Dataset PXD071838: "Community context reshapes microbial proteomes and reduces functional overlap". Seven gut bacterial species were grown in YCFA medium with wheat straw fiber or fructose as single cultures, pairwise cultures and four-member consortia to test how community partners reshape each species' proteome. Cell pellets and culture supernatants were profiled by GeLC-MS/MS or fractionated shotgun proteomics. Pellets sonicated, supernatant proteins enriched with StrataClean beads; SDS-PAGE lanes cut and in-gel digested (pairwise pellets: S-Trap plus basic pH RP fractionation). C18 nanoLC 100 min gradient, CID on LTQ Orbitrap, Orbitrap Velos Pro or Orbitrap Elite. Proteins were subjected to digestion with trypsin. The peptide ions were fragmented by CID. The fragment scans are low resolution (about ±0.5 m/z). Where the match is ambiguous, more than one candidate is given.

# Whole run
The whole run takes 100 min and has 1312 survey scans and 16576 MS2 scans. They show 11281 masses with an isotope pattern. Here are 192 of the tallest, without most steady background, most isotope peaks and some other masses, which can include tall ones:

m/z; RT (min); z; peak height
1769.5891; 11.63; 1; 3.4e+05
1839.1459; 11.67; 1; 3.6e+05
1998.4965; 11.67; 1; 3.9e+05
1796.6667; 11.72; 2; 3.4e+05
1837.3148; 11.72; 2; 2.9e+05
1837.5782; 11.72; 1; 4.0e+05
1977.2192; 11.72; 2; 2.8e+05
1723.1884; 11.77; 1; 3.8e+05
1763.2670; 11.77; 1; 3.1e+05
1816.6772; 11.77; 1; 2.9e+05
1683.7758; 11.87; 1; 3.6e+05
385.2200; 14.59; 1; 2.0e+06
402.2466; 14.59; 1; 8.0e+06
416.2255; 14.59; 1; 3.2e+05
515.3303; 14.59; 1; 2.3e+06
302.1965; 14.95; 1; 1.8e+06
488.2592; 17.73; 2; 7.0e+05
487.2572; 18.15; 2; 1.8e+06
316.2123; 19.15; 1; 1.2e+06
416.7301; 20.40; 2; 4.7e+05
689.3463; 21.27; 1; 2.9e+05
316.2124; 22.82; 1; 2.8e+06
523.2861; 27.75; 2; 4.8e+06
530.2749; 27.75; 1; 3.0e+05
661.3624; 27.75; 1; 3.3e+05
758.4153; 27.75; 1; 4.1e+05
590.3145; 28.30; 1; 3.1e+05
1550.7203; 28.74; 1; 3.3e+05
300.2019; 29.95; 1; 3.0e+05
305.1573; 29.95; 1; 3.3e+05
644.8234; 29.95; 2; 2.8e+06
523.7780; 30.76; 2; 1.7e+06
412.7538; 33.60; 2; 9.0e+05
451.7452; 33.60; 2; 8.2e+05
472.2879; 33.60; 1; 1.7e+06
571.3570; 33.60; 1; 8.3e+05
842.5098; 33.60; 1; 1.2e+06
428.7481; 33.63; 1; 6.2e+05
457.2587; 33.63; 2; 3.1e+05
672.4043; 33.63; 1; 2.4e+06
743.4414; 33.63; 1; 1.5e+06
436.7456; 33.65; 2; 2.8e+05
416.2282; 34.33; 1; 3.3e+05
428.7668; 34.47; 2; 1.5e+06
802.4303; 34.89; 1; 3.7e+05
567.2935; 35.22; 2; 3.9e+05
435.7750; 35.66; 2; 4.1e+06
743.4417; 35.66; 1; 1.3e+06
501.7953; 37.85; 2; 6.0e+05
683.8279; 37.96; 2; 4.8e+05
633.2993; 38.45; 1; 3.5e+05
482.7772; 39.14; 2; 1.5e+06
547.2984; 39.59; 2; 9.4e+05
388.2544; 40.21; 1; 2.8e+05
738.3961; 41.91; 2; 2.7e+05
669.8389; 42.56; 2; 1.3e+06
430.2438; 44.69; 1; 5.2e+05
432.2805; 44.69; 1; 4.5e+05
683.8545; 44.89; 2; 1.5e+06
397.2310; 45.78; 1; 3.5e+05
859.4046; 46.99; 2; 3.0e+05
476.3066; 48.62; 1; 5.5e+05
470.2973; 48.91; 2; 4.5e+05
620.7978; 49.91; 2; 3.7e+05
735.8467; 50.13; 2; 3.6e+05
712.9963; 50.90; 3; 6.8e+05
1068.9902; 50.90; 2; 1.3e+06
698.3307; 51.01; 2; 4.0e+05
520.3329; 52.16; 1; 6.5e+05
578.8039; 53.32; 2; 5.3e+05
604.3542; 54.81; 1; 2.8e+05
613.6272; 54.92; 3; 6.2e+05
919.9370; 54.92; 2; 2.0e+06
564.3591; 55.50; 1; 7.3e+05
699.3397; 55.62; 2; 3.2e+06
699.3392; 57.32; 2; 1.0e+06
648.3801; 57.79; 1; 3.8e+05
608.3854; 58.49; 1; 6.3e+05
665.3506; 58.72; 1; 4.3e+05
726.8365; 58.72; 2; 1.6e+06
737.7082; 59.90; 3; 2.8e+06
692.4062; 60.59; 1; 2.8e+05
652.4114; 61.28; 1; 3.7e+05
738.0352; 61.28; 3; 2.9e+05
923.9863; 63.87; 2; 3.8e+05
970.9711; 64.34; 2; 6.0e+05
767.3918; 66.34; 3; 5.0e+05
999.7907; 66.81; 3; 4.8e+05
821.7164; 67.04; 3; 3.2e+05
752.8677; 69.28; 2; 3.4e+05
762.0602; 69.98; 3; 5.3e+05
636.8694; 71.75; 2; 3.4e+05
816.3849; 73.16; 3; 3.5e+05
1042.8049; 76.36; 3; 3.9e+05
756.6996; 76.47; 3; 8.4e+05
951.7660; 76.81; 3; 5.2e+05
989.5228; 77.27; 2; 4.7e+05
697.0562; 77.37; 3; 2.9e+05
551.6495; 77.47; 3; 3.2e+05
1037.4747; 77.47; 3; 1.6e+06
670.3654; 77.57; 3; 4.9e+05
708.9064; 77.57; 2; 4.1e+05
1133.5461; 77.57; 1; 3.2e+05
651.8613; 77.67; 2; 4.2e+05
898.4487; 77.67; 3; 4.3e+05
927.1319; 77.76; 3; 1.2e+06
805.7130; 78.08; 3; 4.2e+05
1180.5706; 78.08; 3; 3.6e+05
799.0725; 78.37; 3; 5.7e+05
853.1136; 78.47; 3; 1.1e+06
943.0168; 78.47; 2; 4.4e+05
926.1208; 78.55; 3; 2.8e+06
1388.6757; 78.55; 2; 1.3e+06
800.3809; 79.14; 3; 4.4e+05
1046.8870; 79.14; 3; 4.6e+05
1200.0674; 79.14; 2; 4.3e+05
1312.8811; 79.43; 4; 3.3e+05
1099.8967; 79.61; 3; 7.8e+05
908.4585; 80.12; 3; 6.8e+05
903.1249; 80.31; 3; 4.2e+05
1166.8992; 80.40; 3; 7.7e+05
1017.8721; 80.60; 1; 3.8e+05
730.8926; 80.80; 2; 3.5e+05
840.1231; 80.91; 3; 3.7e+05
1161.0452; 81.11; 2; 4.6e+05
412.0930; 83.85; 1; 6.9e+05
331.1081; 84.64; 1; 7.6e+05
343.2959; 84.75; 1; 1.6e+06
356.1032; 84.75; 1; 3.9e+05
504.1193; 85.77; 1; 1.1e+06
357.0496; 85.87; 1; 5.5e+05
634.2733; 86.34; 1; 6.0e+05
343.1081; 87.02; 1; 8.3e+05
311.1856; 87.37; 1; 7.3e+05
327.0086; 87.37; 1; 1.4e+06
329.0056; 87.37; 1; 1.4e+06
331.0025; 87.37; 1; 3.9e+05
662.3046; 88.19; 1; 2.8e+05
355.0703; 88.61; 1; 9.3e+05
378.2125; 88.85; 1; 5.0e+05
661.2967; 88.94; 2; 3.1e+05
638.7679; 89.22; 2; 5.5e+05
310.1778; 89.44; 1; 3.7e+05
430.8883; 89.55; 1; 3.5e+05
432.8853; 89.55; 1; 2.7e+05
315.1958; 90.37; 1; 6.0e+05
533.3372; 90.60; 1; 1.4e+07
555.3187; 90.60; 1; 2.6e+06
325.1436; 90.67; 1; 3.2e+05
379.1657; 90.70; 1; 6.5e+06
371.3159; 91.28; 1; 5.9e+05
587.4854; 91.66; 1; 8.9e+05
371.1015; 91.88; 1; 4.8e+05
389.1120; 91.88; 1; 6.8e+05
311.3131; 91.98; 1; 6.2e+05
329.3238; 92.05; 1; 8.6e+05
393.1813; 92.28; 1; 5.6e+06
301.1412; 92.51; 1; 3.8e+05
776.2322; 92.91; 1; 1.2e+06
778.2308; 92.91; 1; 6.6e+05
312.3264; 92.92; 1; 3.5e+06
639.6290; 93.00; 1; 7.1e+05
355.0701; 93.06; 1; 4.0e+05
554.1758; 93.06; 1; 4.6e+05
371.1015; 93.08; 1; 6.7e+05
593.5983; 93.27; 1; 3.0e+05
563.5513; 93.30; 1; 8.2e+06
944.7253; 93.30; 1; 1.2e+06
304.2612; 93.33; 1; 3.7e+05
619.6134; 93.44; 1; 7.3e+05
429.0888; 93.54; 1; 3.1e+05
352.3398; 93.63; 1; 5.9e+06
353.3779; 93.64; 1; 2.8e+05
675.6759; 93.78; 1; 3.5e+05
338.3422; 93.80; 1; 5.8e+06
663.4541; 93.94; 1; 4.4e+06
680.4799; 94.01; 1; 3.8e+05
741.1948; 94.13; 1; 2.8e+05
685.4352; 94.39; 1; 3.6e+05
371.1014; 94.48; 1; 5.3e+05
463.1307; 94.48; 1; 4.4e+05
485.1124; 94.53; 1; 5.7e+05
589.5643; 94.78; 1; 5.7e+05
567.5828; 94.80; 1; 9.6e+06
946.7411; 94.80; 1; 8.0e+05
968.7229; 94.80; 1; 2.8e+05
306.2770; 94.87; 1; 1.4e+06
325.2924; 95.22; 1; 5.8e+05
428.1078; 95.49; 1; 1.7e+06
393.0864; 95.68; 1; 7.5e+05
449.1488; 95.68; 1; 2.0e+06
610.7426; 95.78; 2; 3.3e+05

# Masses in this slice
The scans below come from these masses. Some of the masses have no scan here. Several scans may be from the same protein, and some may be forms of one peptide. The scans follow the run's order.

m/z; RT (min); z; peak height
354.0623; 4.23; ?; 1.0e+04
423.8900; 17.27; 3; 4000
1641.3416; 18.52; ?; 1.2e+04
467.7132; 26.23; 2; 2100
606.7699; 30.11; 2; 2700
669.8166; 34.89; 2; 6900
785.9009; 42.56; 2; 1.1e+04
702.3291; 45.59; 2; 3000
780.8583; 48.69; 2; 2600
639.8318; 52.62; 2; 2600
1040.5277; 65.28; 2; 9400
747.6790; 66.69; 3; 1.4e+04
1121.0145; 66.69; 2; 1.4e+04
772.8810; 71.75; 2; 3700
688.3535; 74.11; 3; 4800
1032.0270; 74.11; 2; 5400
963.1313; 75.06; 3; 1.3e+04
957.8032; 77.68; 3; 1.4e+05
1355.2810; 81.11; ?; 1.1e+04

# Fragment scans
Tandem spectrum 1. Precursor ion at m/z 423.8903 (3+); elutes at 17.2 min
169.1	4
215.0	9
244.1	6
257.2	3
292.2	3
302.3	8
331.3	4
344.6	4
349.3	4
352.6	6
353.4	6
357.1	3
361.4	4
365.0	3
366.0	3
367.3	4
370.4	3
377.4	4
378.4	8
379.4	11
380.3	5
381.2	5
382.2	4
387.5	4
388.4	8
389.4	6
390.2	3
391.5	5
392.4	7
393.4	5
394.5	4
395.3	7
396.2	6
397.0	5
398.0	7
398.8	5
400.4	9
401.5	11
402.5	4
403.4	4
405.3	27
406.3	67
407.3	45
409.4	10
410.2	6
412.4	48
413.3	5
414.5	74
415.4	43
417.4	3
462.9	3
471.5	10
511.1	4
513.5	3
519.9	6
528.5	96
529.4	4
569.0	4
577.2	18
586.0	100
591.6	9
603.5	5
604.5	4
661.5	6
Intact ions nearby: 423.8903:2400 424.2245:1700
Peak annotations: 244.1 [y2 +PK]; 400.4 [y3 +R]; 471.5 [y8(2+)]; 528.5 [y9(2+) +N]; 586.0 [y10(2+) +D]; 215.0 [b2 +VD]; 379.4 [b7(2+)]; 577.2 [y10-17(2+) or y10-18(2+)]
Top hit: VDNQGNEIRPK
Assignment confidence: 99%
Source protein: ABC-type glycerol-3-phosphate transport system, substrate-binding protein (SAMN02745229_03858, A0A1M6F6Y6, Butyrivibrio fibrisolvens)

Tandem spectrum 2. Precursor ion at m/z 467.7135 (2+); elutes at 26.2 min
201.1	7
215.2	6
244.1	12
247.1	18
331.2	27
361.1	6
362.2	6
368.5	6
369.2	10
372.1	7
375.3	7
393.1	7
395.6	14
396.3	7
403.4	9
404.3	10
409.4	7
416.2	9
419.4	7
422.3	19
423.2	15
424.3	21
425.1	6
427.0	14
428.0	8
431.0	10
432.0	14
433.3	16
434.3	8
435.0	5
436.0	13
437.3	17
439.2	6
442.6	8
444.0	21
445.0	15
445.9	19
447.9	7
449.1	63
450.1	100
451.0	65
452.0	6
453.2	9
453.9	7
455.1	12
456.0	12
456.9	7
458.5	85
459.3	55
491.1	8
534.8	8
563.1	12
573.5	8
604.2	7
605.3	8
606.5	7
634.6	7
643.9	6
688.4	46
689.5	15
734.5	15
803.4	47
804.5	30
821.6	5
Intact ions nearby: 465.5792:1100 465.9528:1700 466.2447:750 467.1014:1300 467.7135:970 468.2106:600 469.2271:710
Peak annotations: 244.1 [y2 +PK]; 331.2 [y3 +S]; 573.5 [y5 +EI]; 688.4 [y6 +D]; 803.4 [y7 +D]; 247.1 [b2 +MD]; 362.2 [b3 +D]; 491.1 [b4 +E]; 604.2 [b5 +I]; 458.5 [precursor-18(2+)]; 689.5 [y6 isotope]; 804.5 [y7 isotope]
Top hit: MDDEISPK
Assignment confidence: 99%
Source protein: Putative negative regulator of RcsB-dependent stress response (SAMN02745229_03738, A0A1M6EJB8, Butyrivibrio fibrisolvens)

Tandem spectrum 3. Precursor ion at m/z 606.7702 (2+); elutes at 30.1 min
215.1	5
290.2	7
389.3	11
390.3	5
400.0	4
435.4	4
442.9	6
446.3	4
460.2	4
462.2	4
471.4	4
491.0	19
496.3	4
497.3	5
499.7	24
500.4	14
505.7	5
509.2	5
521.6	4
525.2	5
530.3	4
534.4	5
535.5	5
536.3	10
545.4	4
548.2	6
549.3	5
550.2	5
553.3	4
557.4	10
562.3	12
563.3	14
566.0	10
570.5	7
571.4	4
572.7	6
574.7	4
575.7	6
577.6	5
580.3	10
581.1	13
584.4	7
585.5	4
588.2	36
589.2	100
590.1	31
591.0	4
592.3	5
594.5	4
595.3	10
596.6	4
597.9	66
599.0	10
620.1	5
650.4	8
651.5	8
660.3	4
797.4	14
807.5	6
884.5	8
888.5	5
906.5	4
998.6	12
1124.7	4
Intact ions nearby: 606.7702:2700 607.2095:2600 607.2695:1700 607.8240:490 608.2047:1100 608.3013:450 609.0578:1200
Peak annotations: 290.2 [y2 +DR]; 389.3 [y3 +V]; 536.3 [y4 +F]; 650.4 [y5 +N]; 797.4 [y6 +M[Oxidation]]; 884.5 [y7 +S]; 442.9 [y7(2+)]; 998.6 [y8 +N]; 499.7 [y8(2+)]; 557.4 [y9(2+) +D]; 215.1 [b2 +VD]; 563.3 [b5 +NSM[Oxidation]]; 491.0 [y8-18(2+)]; 660.3 [b6-17]; 906.5 [b8-17]; 597.9 [precursor-18(2+)]
Top hit: VDNSM[Oxidation]NFVDR
Assignment confidence: 99%
Source protein: Isoleucine--tRNA ligase (ileS, A0A1M6B3W7, Butyrivibrio fibrisolvens)

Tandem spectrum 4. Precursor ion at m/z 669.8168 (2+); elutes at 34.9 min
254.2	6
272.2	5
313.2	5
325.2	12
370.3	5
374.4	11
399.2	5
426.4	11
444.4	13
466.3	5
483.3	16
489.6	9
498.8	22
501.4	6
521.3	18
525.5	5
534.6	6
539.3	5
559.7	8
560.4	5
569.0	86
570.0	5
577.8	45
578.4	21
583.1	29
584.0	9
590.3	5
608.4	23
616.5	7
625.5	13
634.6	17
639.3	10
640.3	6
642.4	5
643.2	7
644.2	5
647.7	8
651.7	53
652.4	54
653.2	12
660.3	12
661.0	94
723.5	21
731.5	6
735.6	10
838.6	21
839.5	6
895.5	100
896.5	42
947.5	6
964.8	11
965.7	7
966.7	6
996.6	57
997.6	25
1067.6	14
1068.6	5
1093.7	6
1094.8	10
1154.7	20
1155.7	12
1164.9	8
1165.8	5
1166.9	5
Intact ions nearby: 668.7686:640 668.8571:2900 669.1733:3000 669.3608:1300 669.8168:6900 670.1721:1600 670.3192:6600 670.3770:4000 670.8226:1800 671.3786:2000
Peak annotations: 374.4 [y3 +QAR]; 521.3 [y4 +F]; 608.4 [y5 +S]; 723.5 [y6 +D]; 838.6 [y7 +D]; 895.5 [y8 +G]; 996.6 [y9 +T]; 498.8 [y9(2+)]; 1067.6 [y10 +A]; 534.6 [y10(2+)]; 1154.7 [y11 +S]; 577.8 [y11(2+)]; 634.6 [y12(2+) +L]; 272.2 [b3 +ALS]; 444.4 [b5 +AT]; 501.4 [b6 +G]; 616.5 [b7 +D]; 731.5 [b8 +D]; 569.0 [y11-18(2+)]; 625.5 [y12-18(2+)]; 254.2 [b3-18]; 325.2 [b4-18]; 426.4 [b5-18]; 483.3 [b6-18]; 947.5 [b10-18]; 661.0 [precursor-18(2+)]; 839.5 [y7 isotope]; 896.5 [y8 isotope]; 997.6 [y9 isotope]; 1068.6 [y10 isotope]; 1155.7 [y11 isotope]
Top hit: ALSATGDDSFQAR
Assignment confidence: 99%
Source protein: Putative negative regulator of RcsB-dependent stress response (SAMN02745229_03738, A0A1M6EJB8, Butyrivibrio fibrisolvens)

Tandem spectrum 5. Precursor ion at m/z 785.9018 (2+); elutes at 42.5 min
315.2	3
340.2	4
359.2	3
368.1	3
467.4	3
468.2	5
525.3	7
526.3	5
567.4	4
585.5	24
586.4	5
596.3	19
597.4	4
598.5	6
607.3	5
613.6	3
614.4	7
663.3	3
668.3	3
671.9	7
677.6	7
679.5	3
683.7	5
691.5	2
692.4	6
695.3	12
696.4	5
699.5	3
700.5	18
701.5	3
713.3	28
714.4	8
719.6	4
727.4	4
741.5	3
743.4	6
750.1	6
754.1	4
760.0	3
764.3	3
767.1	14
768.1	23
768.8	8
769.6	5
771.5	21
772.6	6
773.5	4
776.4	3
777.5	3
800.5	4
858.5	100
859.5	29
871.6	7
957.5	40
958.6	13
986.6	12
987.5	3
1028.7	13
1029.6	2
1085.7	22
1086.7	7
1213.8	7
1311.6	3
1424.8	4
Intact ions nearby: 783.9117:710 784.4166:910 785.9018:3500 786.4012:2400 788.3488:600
Peak annotations: 359.2 [y3 +VLK]; 585.5 [y5 +PE]; 700.5 [y6 +D]; 771.5 [y7 +A]; 858.5 [y8 +S]; 957.5 [y9 +V]; 1028.7 [y10 +A]; 1085.7 [y11 +G]; 1213.8 [y12 +Q]; 671.9 [y13(2+) +E]; 614.4 [b6]; 713.3 [b7 +V]; 800.5 [b8 +S]; 871.6 [b9 +A]; 986.6 [b10 +D]; 1311.6 [b13 +PEV]; 567.4 [y5-18]; 340.2 [b3-18]; 468.2 [b4-18]; 525.3 [b5-18]; 596.3 [b6-18]; 695.3 [b7-18]; 701.5 [y6 isotope]; 714.4 [b7 isotope]; 859.5 [y8 isotope]; 958.6 [y9 isotope]; 987.5 [b10 isotope]; 1029.6 [y10 isotope]; 1086.7 [y11 isotope]
Top hit: EVEQGAVSADPEVLK
Assignment confidence: 99%
Source protein: Isoleucine--tRNA ligase (ileS, A0A1M6B3W7, Butyrivibrio fibrisolvens)

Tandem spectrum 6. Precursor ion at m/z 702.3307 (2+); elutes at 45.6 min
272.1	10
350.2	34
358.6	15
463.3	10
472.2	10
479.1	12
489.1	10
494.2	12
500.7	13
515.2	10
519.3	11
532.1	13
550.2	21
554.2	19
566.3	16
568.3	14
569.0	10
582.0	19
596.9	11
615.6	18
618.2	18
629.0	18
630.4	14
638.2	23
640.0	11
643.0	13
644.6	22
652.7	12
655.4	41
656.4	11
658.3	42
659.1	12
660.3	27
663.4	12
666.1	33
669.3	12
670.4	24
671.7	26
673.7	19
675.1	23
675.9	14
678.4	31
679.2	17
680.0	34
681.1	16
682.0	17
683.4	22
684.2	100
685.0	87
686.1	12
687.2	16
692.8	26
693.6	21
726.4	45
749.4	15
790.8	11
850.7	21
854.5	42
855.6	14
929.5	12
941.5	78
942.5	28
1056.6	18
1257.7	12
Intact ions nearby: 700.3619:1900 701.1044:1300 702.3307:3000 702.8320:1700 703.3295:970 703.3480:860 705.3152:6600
Peak annotations: 554.2 [y4]; 655.4 [y5 +T]; 726.4 [y6 +A]; 854.5 [y8 +GA]; 941.5 [y9 +S]; 350.2 [b3 +SDF]; 463.3 [b4 +I]; 550.2 [b5 +S]; 678.4 [b7 +GA]; 749.4 [b8 +A]; 1257.7 [b12]; 660.3 [b7-18]; 656.4 [y5 isotope]; 679.2 [b7 isotope]; 855.6 [y8 isotope]; 942.5 [y9 isotope]
Top hit: SDFISGAATM[Oxidation]M[Oxidation]IK
Assignment confidence: 99%
Source protein: ABC-type glycerol-3-phosphate transport system, substrate-binding protein (SAMN02745229_03858, A0A1M6F6Y6, Butyrivibrio fibrisolvens)

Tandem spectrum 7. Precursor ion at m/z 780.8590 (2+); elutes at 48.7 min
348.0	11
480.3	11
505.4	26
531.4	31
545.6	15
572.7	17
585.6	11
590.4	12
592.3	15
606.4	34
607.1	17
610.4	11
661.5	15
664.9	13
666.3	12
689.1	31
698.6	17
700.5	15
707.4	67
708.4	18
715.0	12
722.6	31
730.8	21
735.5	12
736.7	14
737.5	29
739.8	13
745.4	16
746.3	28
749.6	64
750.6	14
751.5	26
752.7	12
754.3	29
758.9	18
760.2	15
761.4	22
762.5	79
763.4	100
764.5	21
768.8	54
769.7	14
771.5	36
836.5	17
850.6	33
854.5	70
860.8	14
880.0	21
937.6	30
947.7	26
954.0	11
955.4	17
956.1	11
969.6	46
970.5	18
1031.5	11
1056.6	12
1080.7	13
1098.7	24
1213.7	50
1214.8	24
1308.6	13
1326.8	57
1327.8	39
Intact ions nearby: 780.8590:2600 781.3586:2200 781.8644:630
Peak annotations: 505.4 [y5]; 606.4 [y6 +T]; 854.5 [y8 +FT]; 969.6 [y9 +D]; 1098.7 [y10 +E]; 1213.7 [y11 +D]; 1326.8 [y12 +I]; 737.5 [y13(2+) +M[Oxidation]]; 592.3 [b5]; 955.4 [b8 +DFT]; 1056.6 [b9 +T]; 1080.7 [y10-18]; 707.4 [y7 or b6]; 836.5 [b7-18 or y8-18]; 771.5 [precursor-18(2+)]; 970.5 [y9 isotope]; 1214.8 [y11 isotope]; 1327.8 [y12 isotope]
Top hit: SM[Oxidation]IDEDFTTSTGIK
Assignment confidence: 99%
Source protein: ABC-type glycerol-3-phosphate transport system, substrate-binding protein (SAMN02745229_03858, A0A1M6F6Y6, Butyrivibrio fibrisolvens)

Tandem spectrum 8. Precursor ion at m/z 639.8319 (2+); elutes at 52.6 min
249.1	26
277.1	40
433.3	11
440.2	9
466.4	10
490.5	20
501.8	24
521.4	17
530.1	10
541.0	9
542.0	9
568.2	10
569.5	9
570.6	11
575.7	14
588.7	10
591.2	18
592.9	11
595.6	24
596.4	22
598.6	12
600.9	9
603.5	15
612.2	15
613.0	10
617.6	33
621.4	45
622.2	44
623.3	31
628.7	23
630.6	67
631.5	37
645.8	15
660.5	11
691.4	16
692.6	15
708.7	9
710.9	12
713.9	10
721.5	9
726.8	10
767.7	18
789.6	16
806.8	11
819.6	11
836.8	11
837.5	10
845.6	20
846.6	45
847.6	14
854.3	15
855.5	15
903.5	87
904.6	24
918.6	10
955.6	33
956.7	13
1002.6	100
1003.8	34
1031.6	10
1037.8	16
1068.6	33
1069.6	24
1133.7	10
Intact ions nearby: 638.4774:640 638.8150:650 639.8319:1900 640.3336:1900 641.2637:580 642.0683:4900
Peak annotations: 660.5 [y6]; 789.6 [y7 +E]; 846.6 [y8 +G]; 903.5 [y9 +G]; 1002.6 [y10 +V]; 277.1 [b2 +FE]; 433.3 [b4 +VG]; 918.6 [b9]; 1031.6 [b10 +L]; 249.1 [a2]; 490.5 [y4 or b5]; 630.6 [precursor-18(2+)]; 847.6 [y8 isotope]; 904.6 [y9 isotope]; 1003.8 [y10 isotope]
Top hit: FEVGGEAVELTK
Assignment confidence: 99%
Source protein: Isoleucine--tRNA ligase (ileS, A0A1M6B3W7, Butyrivibrio fibrisolvens)

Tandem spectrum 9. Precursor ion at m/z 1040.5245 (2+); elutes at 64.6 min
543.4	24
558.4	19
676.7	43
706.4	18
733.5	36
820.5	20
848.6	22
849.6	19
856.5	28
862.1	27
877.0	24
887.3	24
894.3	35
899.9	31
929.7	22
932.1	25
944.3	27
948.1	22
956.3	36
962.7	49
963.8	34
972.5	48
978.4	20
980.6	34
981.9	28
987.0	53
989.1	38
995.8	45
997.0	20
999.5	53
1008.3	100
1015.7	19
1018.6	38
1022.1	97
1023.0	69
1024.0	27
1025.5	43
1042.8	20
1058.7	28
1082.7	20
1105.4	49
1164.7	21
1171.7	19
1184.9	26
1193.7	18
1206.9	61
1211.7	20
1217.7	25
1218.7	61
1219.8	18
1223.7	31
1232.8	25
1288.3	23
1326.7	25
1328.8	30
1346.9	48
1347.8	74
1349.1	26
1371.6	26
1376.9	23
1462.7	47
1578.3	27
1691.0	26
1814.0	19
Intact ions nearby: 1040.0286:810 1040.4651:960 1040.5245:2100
Peak annotations: nothing assigned
Top hit: no confident match

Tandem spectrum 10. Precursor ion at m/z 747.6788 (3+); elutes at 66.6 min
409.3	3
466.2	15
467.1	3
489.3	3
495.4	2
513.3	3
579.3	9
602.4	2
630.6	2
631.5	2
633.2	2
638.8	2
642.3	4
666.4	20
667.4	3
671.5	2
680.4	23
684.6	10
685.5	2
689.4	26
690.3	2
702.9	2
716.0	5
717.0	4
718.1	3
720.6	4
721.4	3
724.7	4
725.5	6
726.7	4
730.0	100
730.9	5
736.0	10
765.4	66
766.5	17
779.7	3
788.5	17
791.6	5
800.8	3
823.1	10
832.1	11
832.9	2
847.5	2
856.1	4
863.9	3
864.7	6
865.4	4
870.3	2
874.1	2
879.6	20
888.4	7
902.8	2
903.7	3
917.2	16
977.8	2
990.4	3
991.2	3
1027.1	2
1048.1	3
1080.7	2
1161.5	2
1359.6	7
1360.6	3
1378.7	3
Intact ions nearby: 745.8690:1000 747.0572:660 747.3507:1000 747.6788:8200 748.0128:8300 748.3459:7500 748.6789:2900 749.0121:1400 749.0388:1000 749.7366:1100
Peak annotations: 409.3 [y3 +FDK]; 466.2 [y4 +G]; 579.3 [y5 +L]; 666.4 [y6 +S]; 765.4 [y7 +V]; 1080.7 [y10 +DTV]; 513.3 [b5]; 642.3 [b6 +E]; 1161.5 [b10]; 638.8 [b11(2+) +D]; 689.4 [b12(2+) +T]; 788.5 [b14(2+) +VV]; 832.1 [b15(2+) +S]; 888.4 [b16(2+) +L]; 917.2 [b17(2+) +G]; 990.4 [b18(2+) +F]; 1048.1 [b19(2+) +D]; 847.5 [y8-17]; 1359.6 [b12-18]; 680.4 [b12-18(2+)]; 730.0 [b13-18(2+)]; 823.1 [b15-18(2+)]; 879.6 [b16-18(2+)]; 467.1 [y4 isotope]; 667.4 [y6 isotope]; 766.5 [y7 isotope]
Top hit: VANDIENM[Oxidation]EEDTVVSLGFDK
Assignment confidence: 99%
Source protein: SEC-C motif-containing protein (SAMN02745229_03039, A0A1M6AUJ1, Butyrivibrio fibrisolvens)

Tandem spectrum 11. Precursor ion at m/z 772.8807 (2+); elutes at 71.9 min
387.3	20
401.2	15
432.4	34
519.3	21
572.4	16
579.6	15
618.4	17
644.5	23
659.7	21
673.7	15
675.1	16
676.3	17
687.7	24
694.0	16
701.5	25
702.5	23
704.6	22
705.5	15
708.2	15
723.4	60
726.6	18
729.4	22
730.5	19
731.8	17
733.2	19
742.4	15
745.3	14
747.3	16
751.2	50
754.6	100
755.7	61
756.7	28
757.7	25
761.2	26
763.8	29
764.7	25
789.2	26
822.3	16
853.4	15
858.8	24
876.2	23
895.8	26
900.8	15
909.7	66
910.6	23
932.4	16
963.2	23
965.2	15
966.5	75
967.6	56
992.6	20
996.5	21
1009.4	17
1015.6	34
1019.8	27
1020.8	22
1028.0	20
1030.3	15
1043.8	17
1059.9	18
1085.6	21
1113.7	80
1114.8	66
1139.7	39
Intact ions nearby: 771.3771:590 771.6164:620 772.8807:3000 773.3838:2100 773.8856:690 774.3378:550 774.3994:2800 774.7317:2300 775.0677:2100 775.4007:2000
Peak annotations: 519.3 [y4]; 723.4 [y6 +GF]; 909.7 [y8 +GE]; 966.5 [y9 +G]; 1113.7 [y10 +F]; 659.7 [y12(2+) +GF]; 432.4 [b5]; 579.6 [b6 +F]; 822.3 [b9 +GGE]; 1139.7 [b12 +GFL]; 618.4 [b7-18]; 910.6 [y8 isotope]; 967.6 [y9 isotope]; 1114.8 [y10 isotope]
Top hit: VGAGFFGGEGFLMQK
Assignment confidence: 99%
Source protein: TIGR00266 family protein (SAMN02745229_04060, A0A1M6GB22, Butyrivibrio fibrisolvens)

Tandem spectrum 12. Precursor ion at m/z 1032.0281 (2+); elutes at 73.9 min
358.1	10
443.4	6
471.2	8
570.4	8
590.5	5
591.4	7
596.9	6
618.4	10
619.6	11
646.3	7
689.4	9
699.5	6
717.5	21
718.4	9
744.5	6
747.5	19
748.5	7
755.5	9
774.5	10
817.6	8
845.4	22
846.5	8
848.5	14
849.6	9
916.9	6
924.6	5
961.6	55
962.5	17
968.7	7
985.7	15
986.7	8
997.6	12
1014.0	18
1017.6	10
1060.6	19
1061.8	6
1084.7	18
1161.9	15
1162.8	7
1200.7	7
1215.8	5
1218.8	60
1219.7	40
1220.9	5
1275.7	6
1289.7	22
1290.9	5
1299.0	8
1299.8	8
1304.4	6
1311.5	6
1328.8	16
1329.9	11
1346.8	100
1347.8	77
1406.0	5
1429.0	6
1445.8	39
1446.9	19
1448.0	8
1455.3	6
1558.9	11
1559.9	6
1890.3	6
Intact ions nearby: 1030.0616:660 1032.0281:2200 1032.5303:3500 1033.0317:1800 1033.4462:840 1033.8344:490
Peak annotations: 646.3 [y5]; 747.5 [y6 +T]; 848.5 [y7 +T]; 961.6 [y8 +L]; 1060.6 [y9 +V]; 1161.9 [y10 +T]; 1218.8 [y11 +G]; 1289.7 [y12 +A]; 1346.8 [y13 +G]; 1445.8 [y14 +V]; 1558.9 [y15 +L]; 618.4 [b5]; 717.5 [b6 +V]; 774.5 [b7 +G]; 845.4 [b8 +A]; 1215.8 [b12]; 1200.7 [y11-18]; 1328.8 [y13-18]; 699.5 [b6-18]; 1084.7 [b11-18]; 590.5 [a5]; 689.4 [a6]; 817.6 [a8]; 718.4 [b6 isotope]; 748.5 [y6 isotope]; 846.5 [b8 isotope]; 849.6 [y7 isotope]; 962.5 [y8 isotope]; 1061.8 [y9 isotope]; 1162.8 [y10 isotope]; 1219.7 [y11 isotope]; 1290.9 [y12 isotope]; 1329.9 [y13-18 isotope]; 1347.8 [y13 isotope]; 1446.9 [y14 isotope]; 1559.9 [y15 isotope]
Top hit: FPEMLVGAGTVLTTEQVDR
Assignment confidence: 99%
Source protein: 2-dehydro-3-deoxy-phosphogluconate aldolase (SAMN02745229_02473, A0A1M5ZND8, Butyrivibrio fibrisolvens)

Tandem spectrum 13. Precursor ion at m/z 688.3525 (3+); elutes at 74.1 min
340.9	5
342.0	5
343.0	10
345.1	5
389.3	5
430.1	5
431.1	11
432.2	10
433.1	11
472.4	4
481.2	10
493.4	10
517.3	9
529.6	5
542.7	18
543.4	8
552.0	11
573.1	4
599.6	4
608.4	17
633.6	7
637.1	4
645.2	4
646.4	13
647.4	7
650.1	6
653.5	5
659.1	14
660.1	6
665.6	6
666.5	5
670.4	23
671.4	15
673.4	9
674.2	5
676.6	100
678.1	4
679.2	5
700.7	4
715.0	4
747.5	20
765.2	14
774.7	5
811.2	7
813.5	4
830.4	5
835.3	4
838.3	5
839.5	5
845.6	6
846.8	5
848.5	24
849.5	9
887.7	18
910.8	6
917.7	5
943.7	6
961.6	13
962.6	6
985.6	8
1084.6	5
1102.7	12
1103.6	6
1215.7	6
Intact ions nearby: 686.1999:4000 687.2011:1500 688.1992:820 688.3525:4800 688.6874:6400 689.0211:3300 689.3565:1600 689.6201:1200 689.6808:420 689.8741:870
Same neutral mass as scan 12, in a different charge state and at about the same time. The peaks in common include that scan's b12, y5, y6, y7 and y8.
Peak annotations: 389.3 [y3 +VDR]; 517.3 [y4 +Q]; 646.4 [y5 +E]; 747.5 [y6 +T]; 848.5 [y7 +T]; 961.6 [y8 +L]; 481.2 [y8(2+)]; 1102.7 [b11]; 552.0 [b11(2+)]; 1215.7 [b12 +L]; 608.4 [b12(2+)]; 659.1 [b13(2+) +T]; 887.7 [b17(2+)]; 830.4 [y7-18]; 985.6 [b10-18]; 493.4 [b10-18(2+)]; 1084.6 [b11-18]; 765.2 [b15-18(2+)]; 849.5 [y7 isotope]; 962.6 [y8 isotope]; 1103.6 [b11 isotope]
Top hit: FPEMLVGAGTVLTTEQVDR
Assignment confidence: 99%
Source protein: 2-dehydro-3-deoxy-phosphogluconate aldolase (SAMN02745229_02473, A0A1M5ZND8, Butyrivibrio fibrisolvens)

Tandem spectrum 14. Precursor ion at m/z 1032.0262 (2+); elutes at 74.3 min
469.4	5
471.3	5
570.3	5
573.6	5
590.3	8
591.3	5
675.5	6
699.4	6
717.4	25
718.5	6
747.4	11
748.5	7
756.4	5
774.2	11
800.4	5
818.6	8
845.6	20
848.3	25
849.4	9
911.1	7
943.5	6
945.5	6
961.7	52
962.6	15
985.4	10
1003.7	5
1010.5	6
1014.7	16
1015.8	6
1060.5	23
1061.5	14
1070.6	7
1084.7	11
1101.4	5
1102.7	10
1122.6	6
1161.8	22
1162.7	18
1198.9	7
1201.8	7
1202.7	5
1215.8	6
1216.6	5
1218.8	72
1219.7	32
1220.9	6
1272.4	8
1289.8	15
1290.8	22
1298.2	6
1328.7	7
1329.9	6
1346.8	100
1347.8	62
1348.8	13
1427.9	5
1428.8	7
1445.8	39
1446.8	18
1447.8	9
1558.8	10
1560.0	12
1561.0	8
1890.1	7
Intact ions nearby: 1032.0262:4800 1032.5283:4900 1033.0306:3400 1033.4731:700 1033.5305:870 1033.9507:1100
Same neutral mass as scan 13, at another charge and at about the same time. Recurring here: scan 13's b11, b12, y6, y7 and y8.
Peak annotations: 747.4 [y6]; 848.3 [y7 +T]; 961.7 [y8 +L]; 1060.5 [y9 +V]; 1161.8 [y10 +T]; 1218.8 [y11 +G]; 1289.8 [y12 +A]; 1346.8 [y13 +G]; 1445.8 [y14 +V]; 1558.8 [y15 +L]; 717.4 [b6]; 1003.7 [b10]; 1102.7 [b11 +V]; 1215.8 [b12 +L]; 943.5 [y8-18]; 1201.8 [y11-17]; 1328.7 [y13-18]; 1427.9 [y14-18]; 1428.8 [y14-17]; 699.4 [b6-18]; 756.4 [b7-18]; 985.4 [b10-18]; 1084.7 [b11-18]; 590.3 [a5]; 845.6 [b8 or y16(2+)]; 718.5 [b6 isotope]; 849.4 [y7 isotope]; 962.6 [y8 isotope]; 1061.5 [y9 isotope]; 1162.7 [y10 isotope]; 1202.7 [y11-17 isotope]; 1216.6 [b12 isotope]; 1219.7 [y11 isotope]; 1329.9 [y13-18 isotope]; 1347.8 [y13 isotope]; 1446.8 [y14 isotope]
Top hit: FPEMLVGAGTVLTTEQVDR
Assignment confidence: 99%
Source protein: 2-dehydro-3-deoxy-phosphogluconate aldolase (SAMN02745229_02473, A0A1M5ZND8, Butyrivibrio fibrisolvens)

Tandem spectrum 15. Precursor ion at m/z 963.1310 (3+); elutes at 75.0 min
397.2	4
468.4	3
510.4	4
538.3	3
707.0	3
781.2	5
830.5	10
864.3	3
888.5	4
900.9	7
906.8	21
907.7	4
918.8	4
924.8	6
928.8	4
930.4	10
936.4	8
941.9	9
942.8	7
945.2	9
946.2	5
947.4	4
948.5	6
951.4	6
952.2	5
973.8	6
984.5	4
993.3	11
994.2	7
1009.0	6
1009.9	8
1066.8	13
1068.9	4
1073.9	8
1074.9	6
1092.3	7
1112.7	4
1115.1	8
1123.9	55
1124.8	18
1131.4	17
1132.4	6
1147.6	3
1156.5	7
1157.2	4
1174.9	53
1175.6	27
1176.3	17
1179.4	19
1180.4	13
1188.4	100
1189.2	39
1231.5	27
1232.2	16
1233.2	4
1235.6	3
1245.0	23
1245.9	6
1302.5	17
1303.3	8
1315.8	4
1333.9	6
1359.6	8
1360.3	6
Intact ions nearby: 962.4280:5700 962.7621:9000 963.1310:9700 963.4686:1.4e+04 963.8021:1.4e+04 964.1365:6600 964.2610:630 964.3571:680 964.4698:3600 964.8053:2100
Peak annotations: 993.3 [y17(2+)]; 1066.8 [y18(2+) +M[Oxidation]]; 1123.9 [y19(2+) +N]; 1188.4 [y20(2+) +E]; 1245.0 [y21(2+) +I]; 830.5 [y21(3+)]; 1302.5 [y22(2+) +D]; 906.8 [y23(3+) +N]; 930.4 [y24(3+) +A]; 888.5 [b16(2+)]; 1176.3 [b21(2+)]; 1179.4 [y20-18(2+) or y20-17(2+)]
Top hit: VANDIENM[Oxidation]EEDTVVSLGFDKELLYK
Assignment confidence: 99%
Source protein: SEC-C motif-containing protein (SAMN02745229_03039, A0A1M6AUJ1, Butyrivibrio fibrisolvens)

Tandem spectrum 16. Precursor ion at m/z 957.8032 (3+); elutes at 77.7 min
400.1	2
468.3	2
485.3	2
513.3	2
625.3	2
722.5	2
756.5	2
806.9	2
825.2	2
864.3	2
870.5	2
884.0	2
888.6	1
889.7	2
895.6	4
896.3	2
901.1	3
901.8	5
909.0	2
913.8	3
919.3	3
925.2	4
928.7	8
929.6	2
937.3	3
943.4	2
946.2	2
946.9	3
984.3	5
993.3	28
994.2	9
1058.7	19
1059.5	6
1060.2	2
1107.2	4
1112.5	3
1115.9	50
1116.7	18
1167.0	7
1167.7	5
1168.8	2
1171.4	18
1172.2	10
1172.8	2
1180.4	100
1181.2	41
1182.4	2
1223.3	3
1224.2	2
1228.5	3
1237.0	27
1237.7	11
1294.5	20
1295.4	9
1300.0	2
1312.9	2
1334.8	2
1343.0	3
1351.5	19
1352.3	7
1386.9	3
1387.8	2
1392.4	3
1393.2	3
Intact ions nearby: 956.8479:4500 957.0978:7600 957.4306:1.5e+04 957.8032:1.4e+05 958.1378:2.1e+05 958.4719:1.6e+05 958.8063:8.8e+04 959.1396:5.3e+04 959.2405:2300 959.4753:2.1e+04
Relative to scan 15, this peptide measures about 15.98 Da lighter. Shared peaks include scan 15's y17(2+). Shifted by that mass, divided by the ion's charge: that scan's y18(2+) to 1058.7, y19(2+) to 1115.9, y20(2+) to 1180.4, y21(2+) to 1237.0, y22(2+) to 1294.5.
Peak annotations: 1112.5 [y9]; 1312.9 [y11 +SL]; 864.3 [y15(2+)]; 928.7 [y16(2+) +E]; 993.3 [y17(2+) +E]; 1058.7 [y18(2+) +M]; 1115.9 [y19(2+) +N]; 1180.4 [y20(2+) +E]; 1237.0 [y21(2+) +I]; 1294.5 [y22(2+) +D]; 1351.5 [y23(2+) +N]; 1386.9 [y24(2+) +A]; 400.1 [b4]; 513.3 [b5 +I]; 485.3 [a5]; 1171.4 [y20-18(2+) or y20-17(2+)]
Top hit: VANDIENMEEDTVVSLGFDKELLYK
Assignment confidence: 99%
Source protein: SEC-C motif-containing protein (SAMN02745229_03039, A0A1M6AUJ1, Butyrivibrio fibrisolvens)

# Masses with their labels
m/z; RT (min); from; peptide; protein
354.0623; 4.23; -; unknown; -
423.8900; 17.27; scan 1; VDNQGNEIRPK; ABC-type glycerol-3-phosphate transport system, substrate-binding protein (A0A1M6F6Y6)
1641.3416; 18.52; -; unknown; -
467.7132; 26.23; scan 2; MDDEISPK; Putative negative regulator of RcsB-dependent stress response (A0A1M6EJB8)
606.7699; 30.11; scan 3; VDNSM[Oxidation]NFVDR; ileS
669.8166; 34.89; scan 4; ALSATGDDSFQAR; Putative negative regulator of RcsB-dependent stress response (A0A1M6EJB8)
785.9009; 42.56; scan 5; EVEQGAVSADPEVLK; ileS
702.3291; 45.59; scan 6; SDFISGAATM[Oxidation]M[Oxidation]IK; ABC-type glycerol-3-phosphate transport system, substrate-binding protein (A0A1M6F6Y6)
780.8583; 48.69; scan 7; SM[Oxidation]IDEDFTTSTGIK; ABC-type glycerol-3-phosphate transport system, substrate-binding protein (A0A1M6F6Y6)
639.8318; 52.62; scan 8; FEVGGEAVELTK; ileS
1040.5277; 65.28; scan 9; unknown; -
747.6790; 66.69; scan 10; VANDIENM[Oxidation]EEDTVVSLGFDK; SEC-C motif-containing protein (A0A1M6AUJ1)
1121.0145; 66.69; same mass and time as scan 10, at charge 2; VANDIENM[Oxidation]EEDTVVSLGFDK; SEC-C motif-containing protein (A0A1M6AUJ1)
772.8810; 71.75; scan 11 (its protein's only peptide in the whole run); VGAGFFGGEGFLMQK; TIGR00266 family protein (A0A1M6GB22) (rests on one peptide)
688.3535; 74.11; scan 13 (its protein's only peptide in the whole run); FPEMLVGAGTVLTTEQVDR; 2-dehydro-3-deoxy-phosphogluconate aldolase (A0A1M5ZND8) (rests on one peptide)
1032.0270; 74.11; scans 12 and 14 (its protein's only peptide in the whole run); FPEMLVGAGTVLTTEQVDR; 2-dehydro-3-deoxy-phosphogluconate aldolase (A0A1M5ZND8) (rests on one peptide)
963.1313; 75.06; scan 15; VANDIENM[Oxidation]EEDTVVSLGFDKELLYK; SEC-C motif-containing protein (A0A1M6AUJ1)
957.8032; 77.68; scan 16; VANDIENMEEDTVVSLGFDKELLYK; SEC-C motif-containing protein (A0A1M6AUJ1)
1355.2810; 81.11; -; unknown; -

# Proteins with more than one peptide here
- Scans 1, 6 and 7: 3 peptides of ABC-type glycerol-3-phosphate transport system, substrate-binding protein (SAMN02745229_03858, A0A1M6F6Y6, Butyrivibrio fibrisolvens). These scans cover residues 166-176, 582-595 and 844-856 of its 983 residues.
- Scans 2 and 4: 2 peptides of Putative negative regulator of RcsB-dependent stress response (SAMN02745229_03738, A0A1M6EJB8, Butyrivibrio fibrisolvens). These scans cover residues 300-320 of its 572 residues.
- Scans 3, 5 and 8: 3 peptides of Isoleucine--tRNA ligase (ileS, A0A1M6B3W7, Butyrivibrio fibrisolvens). These scans cover residues 5-14, 383-397 and 945-956 of its 1073 residues.
- Scans 10, 15 and 16: 2 peptides of SEC-C motif-containing protein (SAMN02745229_03039, A0A1M6AUJ1, Butyrivibrio fibrisolvens). These scans cover residues 78-102 of its 168 residues.